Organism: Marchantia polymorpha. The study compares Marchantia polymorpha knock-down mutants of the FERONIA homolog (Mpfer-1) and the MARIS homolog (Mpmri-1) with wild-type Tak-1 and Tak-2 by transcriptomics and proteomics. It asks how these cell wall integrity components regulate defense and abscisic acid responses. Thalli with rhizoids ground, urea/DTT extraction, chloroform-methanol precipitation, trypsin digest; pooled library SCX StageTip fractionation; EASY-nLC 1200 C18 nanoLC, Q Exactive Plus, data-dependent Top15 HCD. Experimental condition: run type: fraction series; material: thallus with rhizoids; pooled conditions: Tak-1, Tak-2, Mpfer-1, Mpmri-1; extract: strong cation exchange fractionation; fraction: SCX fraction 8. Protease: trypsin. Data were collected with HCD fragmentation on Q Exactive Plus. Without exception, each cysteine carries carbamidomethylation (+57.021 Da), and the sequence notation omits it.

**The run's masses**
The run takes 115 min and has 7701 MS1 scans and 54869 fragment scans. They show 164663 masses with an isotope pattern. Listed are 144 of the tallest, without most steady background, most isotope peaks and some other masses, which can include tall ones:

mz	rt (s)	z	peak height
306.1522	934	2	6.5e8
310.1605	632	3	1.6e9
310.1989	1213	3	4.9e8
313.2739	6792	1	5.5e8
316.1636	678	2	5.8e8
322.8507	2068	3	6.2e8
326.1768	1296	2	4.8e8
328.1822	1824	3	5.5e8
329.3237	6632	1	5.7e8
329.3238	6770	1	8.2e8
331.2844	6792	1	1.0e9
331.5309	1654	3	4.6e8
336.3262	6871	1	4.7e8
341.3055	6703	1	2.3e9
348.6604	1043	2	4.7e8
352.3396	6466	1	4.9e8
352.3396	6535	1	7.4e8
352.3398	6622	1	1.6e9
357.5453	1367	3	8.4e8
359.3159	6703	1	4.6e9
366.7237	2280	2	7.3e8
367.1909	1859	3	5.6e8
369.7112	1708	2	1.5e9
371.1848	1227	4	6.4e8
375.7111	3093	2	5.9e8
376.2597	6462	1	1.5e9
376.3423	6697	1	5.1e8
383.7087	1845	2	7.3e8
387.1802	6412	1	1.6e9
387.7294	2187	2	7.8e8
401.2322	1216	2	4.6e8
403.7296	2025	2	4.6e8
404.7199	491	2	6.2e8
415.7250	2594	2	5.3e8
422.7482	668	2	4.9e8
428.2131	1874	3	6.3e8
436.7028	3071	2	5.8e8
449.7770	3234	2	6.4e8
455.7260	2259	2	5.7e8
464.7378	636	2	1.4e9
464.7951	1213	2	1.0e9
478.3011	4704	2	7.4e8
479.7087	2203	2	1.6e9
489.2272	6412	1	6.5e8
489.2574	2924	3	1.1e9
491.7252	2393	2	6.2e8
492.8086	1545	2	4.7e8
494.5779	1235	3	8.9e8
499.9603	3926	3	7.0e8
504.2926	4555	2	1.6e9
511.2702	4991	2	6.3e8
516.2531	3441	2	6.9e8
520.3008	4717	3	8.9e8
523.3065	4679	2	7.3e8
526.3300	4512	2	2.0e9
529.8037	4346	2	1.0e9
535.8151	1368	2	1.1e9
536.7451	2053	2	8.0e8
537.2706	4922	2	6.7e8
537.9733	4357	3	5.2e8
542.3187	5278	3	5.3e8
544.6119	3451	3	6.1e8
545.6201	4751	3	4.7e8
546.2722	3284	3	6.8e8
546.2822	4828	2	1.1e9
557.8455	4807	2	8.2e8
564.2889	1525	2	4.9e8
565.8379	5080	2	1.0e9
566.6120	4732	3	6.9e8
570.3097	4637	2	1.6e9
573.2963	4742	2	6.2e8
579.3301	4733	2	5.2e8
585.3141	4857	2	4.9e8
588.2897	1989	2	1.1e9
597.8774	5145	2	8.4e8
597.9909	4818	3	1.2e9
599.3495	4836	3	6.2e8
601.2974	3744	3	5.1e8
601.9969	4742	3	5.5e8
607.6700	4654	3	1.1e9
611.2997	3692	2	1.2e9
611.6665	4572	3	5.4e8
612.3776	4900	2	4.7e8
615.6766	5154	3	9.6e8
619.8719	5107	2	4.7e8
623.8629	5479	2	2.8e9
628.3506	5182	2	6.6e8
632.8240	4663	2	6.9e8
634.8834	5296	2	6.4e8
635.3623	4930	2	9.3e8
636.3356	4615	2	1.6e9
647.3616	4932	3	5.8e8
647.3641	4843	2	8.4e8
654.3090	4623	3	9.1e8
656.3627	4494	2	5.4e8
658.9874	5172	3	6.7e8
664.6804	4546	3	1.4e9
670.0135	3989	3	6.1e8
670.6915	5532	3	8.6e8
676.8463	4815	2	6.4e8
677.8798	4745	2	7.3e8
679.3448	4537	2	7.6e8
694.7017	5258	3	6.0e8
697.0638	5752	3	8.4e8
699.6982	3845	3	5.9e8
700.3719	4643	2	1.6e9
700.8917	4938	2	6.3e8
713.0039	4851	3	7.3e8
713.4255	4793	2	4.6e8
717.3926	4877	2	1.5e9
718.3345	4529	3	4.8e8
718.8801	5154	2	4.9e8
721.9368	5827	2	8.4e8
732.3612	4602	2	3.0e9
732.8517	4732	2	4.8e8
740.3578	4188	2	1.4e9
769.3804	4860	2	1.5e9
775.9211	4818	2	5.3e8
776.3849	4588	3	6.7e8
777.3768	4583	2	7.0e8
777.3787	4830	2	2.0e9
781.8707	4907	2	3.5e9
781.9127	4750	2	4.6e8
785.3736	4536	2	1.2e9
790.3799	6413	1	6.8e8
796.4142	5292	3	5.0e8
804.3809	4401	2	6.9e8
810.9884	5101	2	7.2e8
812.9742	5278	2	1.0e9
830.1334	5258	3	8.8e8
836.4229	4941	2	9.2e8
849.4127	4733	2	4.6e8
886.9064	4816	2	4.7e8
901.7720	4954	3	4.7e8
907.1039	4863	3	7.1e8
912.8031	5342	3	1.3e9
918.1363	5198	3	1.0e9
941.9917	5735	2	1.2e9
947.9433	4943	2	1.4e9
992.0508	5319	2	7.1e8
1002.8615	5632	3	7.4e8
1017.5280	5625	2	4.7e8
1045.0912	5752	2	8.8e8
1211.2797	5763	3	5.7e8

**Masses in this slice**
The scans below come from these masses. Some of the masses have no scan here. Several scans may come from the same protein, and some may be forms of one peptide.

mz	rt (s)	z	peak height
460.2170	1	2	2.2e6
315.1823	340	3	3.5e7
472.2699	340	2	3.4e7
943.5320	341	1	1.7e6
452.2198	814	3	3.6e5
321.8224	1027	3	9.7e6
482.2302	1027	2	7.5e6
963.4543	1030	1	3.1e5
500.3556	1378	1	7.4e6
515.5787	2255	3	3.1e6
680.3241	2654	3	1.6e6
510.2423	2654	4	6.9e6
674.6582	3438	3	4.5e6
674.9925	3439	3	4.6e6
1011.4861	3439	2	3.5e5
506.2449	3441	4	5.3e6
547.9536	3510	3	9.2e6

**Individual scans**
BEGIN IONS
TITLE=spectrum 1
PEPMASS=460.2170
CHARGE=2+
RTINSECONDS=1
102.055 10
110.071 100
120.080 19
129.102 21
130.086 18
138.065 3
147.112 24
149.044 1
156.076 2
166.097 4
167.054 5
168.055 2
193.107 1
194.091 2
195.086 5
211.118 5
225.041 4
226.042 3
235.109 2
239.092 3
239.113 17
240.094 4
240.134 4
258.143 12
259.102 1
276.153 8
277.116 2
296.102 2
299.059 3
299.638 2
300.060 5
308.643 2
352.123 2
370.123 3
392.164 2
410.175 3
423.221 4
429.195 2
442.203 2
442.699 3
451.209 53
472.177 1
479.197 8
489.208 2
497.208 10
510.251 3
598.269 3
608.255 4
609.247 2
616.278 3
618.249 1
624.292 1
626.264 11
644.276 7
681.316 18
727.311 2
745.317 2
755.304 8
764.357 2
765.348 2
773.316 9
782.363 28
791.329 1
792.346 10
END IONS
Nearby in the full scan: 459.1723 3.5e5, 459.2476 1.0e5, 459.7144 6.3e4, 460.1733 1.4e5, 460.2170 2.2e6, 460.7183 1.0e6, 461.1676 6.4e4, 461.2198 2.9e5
Candidates:
1. HTGNSFEK [confident, 99%]
Marked peaks: {"immonium H": 110.071, "precursor-H2O²⁺": 451.209, "y7": 782.363, "y1": 147.112, "y1-H2O": 129.102, "immonium F": 120.080, "y6": 681.316, "y1-NH3": 130.086, "b2": 239.113, "y2-H2O": 258.143, "b6-H2O": 626.264, "b5": 497.208, "immonium E": 102.055, "b7": 773.316, "b5-H2O": 479.197, "y2": 276.153, "b7-H2O": 755.304, "b6": 644.276, "a2": 211.118, "y3": 423.221, "a6": 616.278, "y4": 510.251, "b4": 410.175, "a7": 745.317, "y7-H2O": 764.357, "int FE": 277.116, "b4-H2O": 392.164, "int GNS": 259.102, "y5": 624.292}

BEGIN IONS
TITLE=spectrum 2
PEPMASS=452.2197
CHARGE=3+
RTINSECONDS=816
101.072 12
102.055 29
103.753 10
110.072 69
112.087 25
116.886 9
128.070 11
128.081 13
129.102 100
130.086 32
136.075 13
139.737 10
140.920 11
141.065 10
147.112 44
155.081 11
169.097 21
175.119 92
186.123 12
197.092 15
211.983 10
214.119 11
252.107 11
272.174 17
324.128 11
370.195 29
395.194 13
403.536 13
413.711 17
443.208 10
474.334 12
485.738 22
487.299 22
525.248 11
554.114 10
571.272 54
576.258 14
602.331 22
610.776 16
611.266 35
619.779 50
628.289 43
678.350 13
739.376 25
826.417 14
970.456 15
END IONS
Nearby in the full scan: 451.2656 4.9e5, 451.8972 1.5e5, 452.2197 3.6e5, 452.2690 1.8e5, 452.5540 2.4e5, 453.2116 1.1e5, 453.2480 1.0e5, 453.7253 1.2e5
Candidates:
1. VNGNGSSHDVNVR [confident, 99%]
Marked peaks: {"y1": 175.119, "immonium H": 110.072, "y11²⁺": 571.272, "y12-NH3²⁺": 619.779, "y12²⁺": 628.289, "y6²⁺": 370.195, "immonium R-NH3": 112.087, "y6": 739.376, "y4": 487.299, "y9²⁺": 485.738, "y5": 602.331, "y7²⁺": 413.711, "y9": 970.456, "b2-NH3": 197.092, "y7": 826.417, "a2": 186.123, "b2": 214.119}

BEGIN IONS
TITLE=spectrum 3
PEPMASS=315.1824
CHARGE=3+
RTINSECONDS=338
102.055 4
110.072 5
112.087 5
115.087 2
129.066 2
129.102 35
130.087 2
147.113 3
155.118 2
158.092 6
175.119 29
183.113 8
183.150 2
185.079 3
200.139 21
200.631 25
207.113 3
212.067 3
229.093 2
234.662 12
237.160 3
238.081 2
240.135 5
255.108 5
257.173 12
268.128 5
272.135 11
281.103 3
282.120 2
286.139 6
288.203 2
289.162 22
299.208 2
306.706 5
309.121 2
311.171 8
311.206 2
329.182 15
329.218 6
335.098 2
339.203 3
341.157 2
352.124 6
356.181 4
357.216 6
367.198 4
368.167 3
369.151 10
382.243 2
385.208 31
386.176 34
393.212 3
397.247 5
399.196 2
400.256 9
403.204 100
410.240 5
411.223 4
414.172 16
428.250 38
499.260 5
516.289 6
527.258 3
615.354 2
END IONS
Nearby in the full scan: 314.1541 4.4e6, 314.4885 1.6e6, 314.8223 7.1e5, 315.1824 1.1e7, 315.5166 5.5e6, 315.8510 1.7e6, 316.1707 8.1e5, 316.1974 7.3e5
Candidates:
1. AKEVINNR [confident, 99%]
Marked peaks: {"y3": 403.204, "b4": 428.250, "y3-NH3": 386.176, "y1": 175.119, "y2": 289.162, "b2": 200.139, "b3": 329.182, "y2-NH3": 272.135, "a4": 400.256, "b3-H2O": 311.171, "b2-NH3": 183.113, "int KEV": 357.216, "y1-NH3": 158.092, "y4": 516.289, "y4-NH3": 499.260, "immonium R-NH3": 112.087, "b4-H2O": 410.240, "b4-NH3": 411.223, "immonium E": 102.055, "int KEV-H2O": 339.203, "int NN": 229.093, "y5": 615.354}

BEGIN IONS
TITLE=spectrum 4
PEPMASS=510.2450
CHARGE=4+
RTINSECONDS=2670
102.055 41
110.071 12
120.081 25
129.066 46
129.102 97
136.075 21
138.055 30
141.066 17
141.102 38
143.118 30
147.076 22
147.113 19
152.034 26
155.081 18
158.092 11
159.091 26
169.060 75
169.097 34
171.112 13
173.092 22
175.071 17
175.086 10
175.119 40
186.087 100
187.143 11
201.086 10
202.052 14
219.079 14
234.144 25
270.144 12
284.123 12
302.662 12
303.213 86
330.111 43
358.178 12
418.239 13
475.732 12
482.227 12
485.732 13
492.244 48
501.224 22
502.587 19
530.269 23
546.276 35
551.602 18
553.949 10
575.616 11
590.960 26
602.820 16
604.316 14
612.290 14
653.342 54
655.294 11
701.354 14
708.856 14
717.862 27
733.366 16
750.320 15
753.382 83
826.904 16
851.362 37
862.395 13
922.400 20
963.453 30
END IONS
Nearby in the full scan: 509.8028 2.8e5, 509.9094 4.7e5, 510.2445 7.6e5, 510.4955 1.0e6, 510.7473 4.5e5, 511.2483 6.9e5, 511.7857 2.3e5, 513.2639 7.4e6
Candidates:
1. GQEAM[Oxidation]AETLKTEEWDKR [confident, 99%]
Marked peaks: {"b2": 186.087, "y2": 303.213, "y12²⁺": 753.382, "b2-NH3": 169.060, "y10²⁺": 653.342, "immonium E": 102.055, "y1": 175.119, "y8²⁺": 546.276, "y7": 963.453, "y11²⁺": 717.862, "immonium W": 159.091, "int EA-CO": 173.092, "y12³⁺": 502.587, "y13³⁺": 551.602, "y5": 733.366, "y9²⁺": 602.820, "y13²⁺": 826.904, "y4": 604.316, "y11-H2O²⁺": 708.856, "int AM[Oxidation]": 219.079, "y3": 418.239, "y6": 862.395, "y5-H2O²⁺": 358.178, "y4²⁺": 302.662, "y7²⁺": 482.227, "a2": 158.092, "int EA": 201.086}

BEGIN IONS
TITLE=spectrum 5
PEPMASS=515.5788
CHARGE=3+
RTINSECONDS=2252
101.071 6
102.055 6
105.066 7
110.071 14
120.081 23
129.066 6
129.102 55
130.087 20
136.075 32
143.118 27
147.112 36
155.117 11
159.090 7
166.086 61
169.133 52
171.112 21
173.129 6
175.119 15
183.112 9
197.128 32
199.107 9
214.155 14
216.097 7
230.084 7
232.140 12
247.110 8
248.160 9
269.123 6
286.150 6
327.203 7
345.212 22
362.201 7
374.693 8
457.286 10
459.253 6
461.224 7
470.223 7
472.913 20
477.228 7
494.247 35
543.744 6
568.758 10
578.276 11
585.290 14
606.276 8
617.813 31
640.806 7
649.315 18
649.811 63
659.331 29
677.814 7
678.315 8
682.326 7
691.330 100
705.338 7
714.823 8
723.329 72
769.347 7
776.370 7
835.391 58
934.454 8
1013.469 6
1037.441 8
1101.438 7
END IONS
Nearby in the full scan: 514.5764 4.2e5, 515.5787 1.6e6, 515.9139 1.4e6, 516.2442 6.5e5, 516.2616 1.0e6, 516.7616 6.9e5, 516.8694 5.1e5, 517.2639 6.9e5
Candidates:
1. VM[Oxidation]ERPFYM[Oxidation]NPTK [confident, 99%]
Marked peaks: {"y11-CH4SO²⁺": 691.330, "y11²⁺": 723.329, "y10²⁺": 649.811, "y1-H2O": 129.102, "y1": 147.112, "precursor-CH4SO³⁺": 494.247, "immonium Y": 136.075, "y10-CH4SO²⁺": 617.813, "immonium F": 120.081, "y3": 345.212, "y1-NH3": 130.087, "y9²⁺": 585.290, "y2": 248.160, "b2-CH4SO": 183.112, "y11-NH3²⁺": 714.823, "b2": 247.110, "b6": 776.370, "b7²⁺": 470.223, "b7-H2O²⁺": 461.224, "y3-H2O": 327.203, "y6": 769.347, "y10-H2O²⁺": 640.806, "y4": 459.253, "b8²⁺": 543.744, "immonium E": 102.055, "y8": 1013.469}

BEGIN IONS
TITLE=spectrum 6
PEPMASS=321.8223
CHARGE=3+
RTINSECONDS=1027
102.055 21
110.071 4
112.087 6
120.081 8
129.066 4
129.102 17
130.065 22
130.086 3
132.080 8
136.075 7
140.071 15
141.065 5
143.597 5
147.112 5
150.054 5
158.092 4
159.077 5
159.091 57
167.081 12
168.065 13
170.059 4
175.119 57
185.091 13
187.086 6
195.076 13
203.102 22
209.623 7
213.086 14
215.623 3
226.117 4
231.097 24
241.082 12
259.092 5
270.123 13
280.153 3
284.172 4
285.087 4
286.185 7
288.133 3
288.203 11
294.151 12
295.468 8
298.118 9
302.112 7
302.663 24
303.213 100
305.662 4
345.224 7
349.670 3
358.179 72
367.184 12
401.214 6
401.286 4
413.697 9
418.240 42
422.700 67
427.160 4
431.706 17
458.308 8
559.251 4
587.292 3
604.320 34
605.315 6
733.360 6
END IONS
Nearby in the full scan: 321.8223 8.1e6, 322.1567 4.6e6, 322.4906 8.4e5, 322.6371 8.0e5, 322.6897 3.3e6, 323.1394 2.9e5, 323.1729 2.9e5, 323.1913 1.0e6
Relative to scan 4, this peptide measures about 1074.51 Da lighter. Recurring here: scan 4's y1, y2, y3, y4, y4²⁺ and y5.
Candidates:
1. TEEWDKR [confident, 99%]
Marked peaks: {"y2": 303.213, "y5-H2O²⁺": 358.179, "y6-H2O²⁺": 422.700, "immonium W": 159.091, "y1": 175.119, "y3": 418.240, "y4": 604.320, "y4²⁺": 302.663, "b2": 231.097, "a2": 203.102, "immonium E": 102.055, "y6²⁺": 431.706, "b2-H2O": 213.086, "int EE-H2O": 241.082, "y4-NH3²⁺": 294.151, "y5²⁺": 367.184, "int WD": 302.112, "y2-NH3": 286.185, "y3²⁺": 209.623, "immonium R-NH3": 112.087, "y5": 733.360, "y3-NH3": 401.214, "int EE": 259.092, "y2-NH3²⁺": 143.597, "int EWDK": 559.251, "y1-NH3": 158.092, "y4-NH3": 587.292}

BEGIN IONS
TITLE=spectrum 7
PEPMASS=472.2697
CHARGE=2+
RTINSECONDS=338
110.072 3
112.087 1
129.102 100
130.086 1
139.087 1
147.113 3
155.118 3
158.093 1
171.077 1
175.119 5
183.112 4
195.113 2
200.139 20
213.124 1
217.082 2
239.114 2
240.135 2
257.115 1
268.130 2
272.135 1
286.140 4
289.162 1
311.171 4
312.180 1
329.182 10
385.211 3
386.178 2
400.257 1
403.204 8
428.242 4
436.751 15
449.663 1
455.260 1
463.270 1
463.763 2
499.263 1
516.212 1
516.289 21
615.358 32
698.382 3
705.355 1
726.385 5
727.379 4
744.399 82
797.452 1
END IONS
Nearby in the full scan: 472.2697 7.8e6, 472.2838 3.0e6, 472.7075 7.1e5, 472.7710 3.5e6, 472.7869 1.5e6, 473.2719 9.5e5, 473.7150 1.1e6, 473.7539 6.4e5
Same neutral mass as scan 3, in a different charge state and at about the same time. The peaks in common include scan 3's b2, b3, y1, y2, y3, y4 and y5.
Candidates:
1. AKEVINNR [confident, 99%]
Marked peaks: {"y6": 744.399, "y5": 615.358, "y4": 516.289, "b2": 200.139, "y7²⁺": 436.751, "b3": 329.182, "y3": 403.204, "y6-H2O": 726.385, "y1": 175.119, "b2-NH3": 183.112, "b3-H2O": 311.171, "y6-NH3": 727.379, "b7²⁺": 385.211, "y3-NH3": 386.178, "y2-NH3": 272.135, "y4-NH3": 499.263, "immonium R-NH3": 112.087, "y1-NH3": 158.093, "y2": 289.162}

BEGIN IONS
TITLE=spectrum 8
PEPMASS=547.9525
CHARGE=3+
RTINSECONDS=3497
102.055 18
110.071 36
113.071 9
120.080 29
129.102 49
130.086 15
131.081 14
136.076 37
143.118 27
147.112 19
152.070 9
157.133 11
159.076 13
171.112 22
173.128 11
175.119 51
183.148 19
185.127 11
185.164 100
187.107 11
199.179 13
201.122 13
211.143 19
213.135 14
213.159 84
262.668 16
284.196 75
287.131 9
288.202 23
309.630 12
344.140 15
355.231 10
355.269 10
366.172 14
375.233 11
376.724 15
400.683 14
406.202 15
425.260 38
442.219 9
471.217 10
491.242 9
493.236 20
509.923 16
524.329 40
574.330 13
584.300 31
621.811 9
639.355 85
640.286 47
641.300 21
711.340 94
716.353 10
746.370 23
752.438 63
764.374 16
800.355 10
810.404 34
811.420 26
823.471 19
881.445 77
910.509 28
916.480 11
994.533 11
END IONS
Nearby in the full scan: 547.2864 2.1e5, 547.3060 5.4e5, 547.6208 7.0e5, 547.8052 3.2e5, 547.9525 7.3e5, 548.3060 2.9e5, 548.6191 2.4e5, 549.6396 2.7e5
Candidates:
1. LPSTGQM[Oxidation]SAIDVHIR selected as M+1 [confident, 99%]
Marked peaks: {"y5": 639.355, "y6": 752.438, "y1": 175.119, "y4": 524.329, "y3": 425.260, "immonium H": 110.071, "b6": 584.300, "y8": 910.509, "y2": 288.202, "y7": 823.471, "a2": 183.148, "b2": 211.143, "y4²⁺": 262.668, "y14²⁺": 764.374, "y14³⁺": 509.923, "y6²⁺": 376.724, "y3²⁺": 213.135, "int PSTGQ": 471.217, "b8-H2O": 800.355, "y11²⁺": 621.811}

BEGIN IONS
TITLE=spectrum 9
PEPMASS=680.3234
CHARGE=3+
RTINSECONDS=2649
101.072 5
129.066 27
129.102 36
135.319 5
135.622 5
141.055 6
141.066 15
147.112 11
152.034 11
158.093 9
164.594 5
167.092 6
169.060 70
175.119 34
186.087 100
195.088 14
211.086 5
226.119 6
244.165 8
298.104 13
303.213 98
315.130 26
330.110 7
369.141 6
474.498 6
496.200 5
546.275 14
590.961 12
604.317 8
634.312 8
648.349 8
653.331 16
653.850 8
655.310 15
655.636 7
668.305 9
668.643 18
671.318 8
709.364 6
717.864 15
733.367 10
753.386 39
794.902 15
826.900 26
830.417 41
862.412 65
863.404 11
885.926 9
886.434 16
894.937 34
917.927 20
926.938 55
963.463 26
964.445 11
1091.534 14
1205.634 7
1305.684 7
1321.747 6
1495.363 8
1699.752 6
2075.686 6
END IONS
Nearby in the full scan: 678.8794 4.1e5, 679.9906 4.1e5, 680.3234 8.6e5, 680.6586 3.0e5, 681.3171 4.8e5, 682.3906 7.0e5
Candidates:
1. GQEAM[Oxidation]AETLKTEEWDKR selected as M+1 [confident, 99%]
Marked peaks: {"b2": 186.087, "y2": 303.213, "b2-NH3": 169.060, "y6": 862.412, "y15²⁺": 926.938, "y12²⁺": 753.386, "y15-CH4SO²⁺": 894.937, "y1": 175.119, "y7": 963.463, "y13²⁺": 826.900, "b3": 315.130, "y15-H2O²⁺": 917.927, "y10²⁺": 653.331, "y13-CH4SO²⁺": 794.902, "y11²⁺": 717.864, "y8²⁺": 546.275, "y8": 1091.534, "b3-NH3": 298.104, "y5": 733.367, "a2": 158.093, "y4": 604.317, "y10": 1305.684, "y11-NH3²⁺": 709.364, "b4-NH3": 369.141, "immonium Q": 101.072}

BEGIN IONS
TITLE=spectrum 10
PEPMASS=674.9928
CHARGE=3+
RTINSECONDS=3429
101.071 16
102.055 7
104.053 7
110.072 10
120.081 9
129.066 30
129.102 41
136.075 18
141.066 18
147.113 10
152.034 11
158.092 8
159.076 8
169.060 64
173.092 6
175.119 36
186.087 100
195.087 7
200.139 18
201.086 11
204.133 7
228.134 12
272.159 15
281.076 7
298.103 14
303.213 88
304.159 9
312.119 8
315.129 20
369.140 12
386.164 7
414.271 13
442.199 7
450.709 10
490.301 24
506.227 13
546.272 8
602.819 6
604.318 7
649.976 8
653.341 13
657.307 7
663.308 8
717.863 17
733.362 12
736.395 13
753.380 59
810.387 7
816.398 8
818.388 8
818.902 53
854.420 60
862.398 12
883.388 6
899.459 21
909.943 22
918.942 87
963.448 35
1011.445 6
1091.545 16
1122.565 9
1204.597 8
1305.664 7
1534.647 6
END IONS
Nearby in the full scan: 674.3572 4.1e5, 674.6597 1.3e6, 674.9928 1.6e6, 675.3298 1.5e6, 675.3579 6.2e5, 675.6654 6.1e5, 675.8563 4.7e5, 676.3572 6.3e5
Candidates:
1. GQEAMAETLKTEEWDKR selected as M+1 [confident, 99%]
Marked peaks: {"b2": 186.087, "y2": 303.213, "y15²⁺": 918.942, "b2-NH3": 169.060, "y14²⁺": 854.420, "y12²⁺": 753.380, "y13²⁺": 818.902, "y1": 175.119, "y7": 963.448, "y15-H2O²⁺": 909.943, "b3": 315.129, "y11²⁺": 717.863, "immonium Q": 101.071, "y8": 1091.545, "b3-NH3": 298.103, "y10²⁺": 653.341, "b4-NH3": 369.140, "y5": 733.362, "y6": 862.398, "int EA": 201.086, "y8²⁺": 546.272, "a2": 158.092, "y4": 604.318, "immonium M": 104.053, "immonium E": 102.055, "y10": 1305.664, "b4": 386.164, "y13-NH3²⁺": 810.387, "y9²⁺": 602.819, "int EA-CO": 173.092}

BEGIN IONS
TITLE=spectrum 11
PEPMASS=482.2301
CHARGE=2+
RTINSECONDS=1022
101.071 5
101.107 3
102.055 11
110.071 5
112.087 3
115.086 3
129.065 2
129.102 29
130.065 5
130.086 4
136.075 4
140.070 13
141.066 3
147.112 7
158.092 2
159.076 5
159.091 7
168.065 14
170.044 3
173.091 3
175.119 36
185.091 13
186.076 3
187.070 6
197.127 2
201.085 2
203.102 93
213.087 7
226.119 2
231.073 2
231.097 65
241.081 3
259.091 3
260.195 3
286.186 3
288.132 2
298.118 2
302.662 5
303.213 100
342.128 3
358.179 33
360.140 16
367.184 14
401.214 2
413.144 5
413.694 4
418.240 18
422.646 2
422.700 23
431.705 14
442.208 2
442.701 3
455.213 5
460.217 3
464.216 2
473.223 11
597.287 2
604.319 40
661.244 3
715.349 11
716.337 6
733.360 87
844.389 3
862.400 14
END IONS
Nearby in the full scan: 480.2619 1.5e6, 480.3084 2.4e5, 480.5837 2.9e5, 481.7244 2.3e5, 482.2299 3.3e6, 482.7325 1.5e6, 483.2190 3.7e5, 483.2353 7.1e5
Same neutral mass as scan 6, in a different charge state and at about the same time. Recurring here: that scan's y1, y2, y3, y4, y4²⁺, y5, y5²⁺ and y6²⁺.
Candidates:
1. TEEWDKR [confident, 99%]
Marked peaks: {"y2": 303.213, "a2": 203.102, "y5": 733.360, "b2": 231.097, "y4": 604.319, "y1": 175.119, "y5-H2O²⁺": 358.179, "y6-H2O²⁺": 422.700, "y3": 418.240, "b3": 360.140, "y5²⁺": 367.184, "y6": 862.400, "y6²⁺": 431.705, "immonium E": 102.055, "precursor-H2O²⁺": 473.223, "y5-H2O": 715.349, "immonium W": 159.091, "b2-H2O": 213.087, "y5-NH3": 716.337, "y4²⁺": 302.662, "int EE": 259.091, "y2-NH3": 286.186, "y6-H2O": 844.389, "b5": 661.244, "b3-H2O": 342.128, "immonium R-NH3": 112.087, "immonium K": 101.107, "int EE-H2O": 241.081, "y1-NH3": 158.092, "y3-NH3": 401.214}

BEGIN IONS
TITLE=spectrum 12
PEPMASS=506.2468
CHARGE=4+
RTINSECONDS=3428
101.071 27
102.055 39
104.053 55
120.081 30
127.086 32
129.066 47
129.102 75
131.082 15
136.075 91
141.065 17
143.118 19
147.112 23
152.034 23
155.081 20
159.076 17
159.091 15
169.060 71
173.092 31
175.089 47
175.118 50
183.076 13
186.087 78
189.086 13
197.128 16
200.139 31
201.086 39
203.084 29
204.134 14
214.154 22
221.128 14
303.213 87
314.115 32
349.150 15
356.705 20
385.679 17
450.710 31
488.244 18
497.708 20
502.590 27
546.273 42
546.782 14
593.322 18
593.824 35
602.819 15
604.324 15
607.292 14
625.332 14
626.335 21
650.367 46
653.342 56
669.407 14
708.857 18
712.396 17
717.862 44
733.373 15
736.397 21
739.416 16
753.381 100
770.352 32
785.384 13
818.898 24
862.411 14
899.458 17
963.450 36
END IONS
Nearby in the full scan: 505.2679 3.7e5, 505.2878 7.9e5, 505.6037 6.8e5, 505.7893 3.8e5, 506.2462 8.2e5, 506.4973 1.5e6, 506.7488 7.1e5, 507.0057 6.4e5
Relative to scan 4, this peptide measures about 15.99 Da lighter. The peaks in common include that scan's y6, y7, y8²⁺, y9²⁺, y10²⁺, y11²⁺, y12²⁺ and y12³⁺. Shifted by that mass, divided by the ion's charge: that scan's y13²⁺ to 818.898.
Candidates:
1. GQEAMAETLKTEEWDKR [confident, 99%]
Marked peaks: {"y12²⁺": 753.381, "y2": 303.213, "b2": 186.087, "b2-NH3": 169.060, "y10²⁺": 653.342, "immonium M": 104.053, "y1": 175.118, "int AM-CO": 175.089, "y11²⁺": 717.862, "y8²⁺": 546.273, "int EA": 201.086, "immonium E": 102.055, "y7": 963.450, "int EA-CO": 173.092, "int AM": 203.084, "y12³⁺": 502.590, "immonium Q": 101.071, "y13²⁺": 818.898, "y11-H2O²⁺": 708.857, "immonium W": 159.091, "y4": 604.324, "y9²⁺": 602.819, "y6": 862.411, "int EA-H2O": 183.076}

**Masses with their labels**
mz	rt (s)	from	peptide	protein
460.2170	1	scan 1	HTGNSFEK	ATP-dependent Clp protease proteolytic subunit (A0A176WA01)
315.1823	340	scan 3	AKEVINNR	ATP-dependent Clp protease proteolytic subunit (A0A176WA01)
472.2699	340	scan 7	AKEVINNR	ATP-dependent Clp protease proteolytic subunit (A0A176WA01)
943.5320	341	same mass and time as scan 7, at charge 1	AKEVINNR	ATP-dependent Clp protease proteolytic subunit (A0A176WA01)
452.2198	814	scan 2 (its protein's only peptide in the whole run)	VNGNGSSHDVNVR	RRM domain-containing protein (A0AAF6ALB7) (rests on one peptide)
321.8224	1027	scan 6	TEEWDKR	ATP-dependent Clp protease proteolytic subunit (A0A176WA01)
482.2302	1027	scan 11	TEEWDKR	ATP-dependent Clp protease proteolytic subunit (A0A176WA01)
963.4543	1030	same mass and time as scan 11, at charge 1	TEEWDKR	ATP-dependent Clp protease proteolytic subunit (A0A176WA01)
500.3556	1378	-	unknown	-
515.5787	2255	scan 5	VM[Oxidation]ERPFYM[Oxidation]NPTK	ATP-dependent Clp protease proteolytic subunit (A0A176WA01)
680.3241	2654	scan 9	GQEAM[Oxidation]AETLKTEEWDKR selected as M+1	ATP-dependent Clp protease proteolytic subunit (A0A176WA01)
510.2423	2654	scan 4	GQEAM[Oxidation]AETLKTEEWDKR	ATP-dependent Clp protease proteolytic subunit (A0A176WA01)
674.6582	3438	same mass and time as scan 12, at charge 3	GQEAMAETLKTEEWDKR	ATP-dependent Clp protease proteolytic subunit (A0A176WA01)
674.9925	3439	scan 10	GQEAMAETLKTEEWDKR selected as M+1	ATP-dependent Clp protease proteolytic subunit (A0A176WA01)
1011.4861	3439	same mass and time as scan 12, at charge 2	GQEAMAETLKTEEWDKR	ATP-dependent Clp protease proteolytic subunit (A0A176WA01)
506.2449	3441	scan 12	GQEAMAETLKTEEWDKR	ATP-dependent Clp protease proteolytic subunit (A0A176WA01)
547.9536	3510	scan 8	LPSTGQM[Oxidation]SAIDVHIR selected as M+1	ATP-dependent Clp protease proteolytic subunit (A0A176WA01)

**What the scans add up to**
- Scans 1, 3, 4, 5, 6, 7, 8, 9, 10, 11 and 12: 6 peptides of ATP-dependent Clp protease proteolytic subunit (AXG93_1433s1320, A0A176WA01). These scans cover residues 234-256, 266-273, 277-288 and 302-318 of its 335 residues.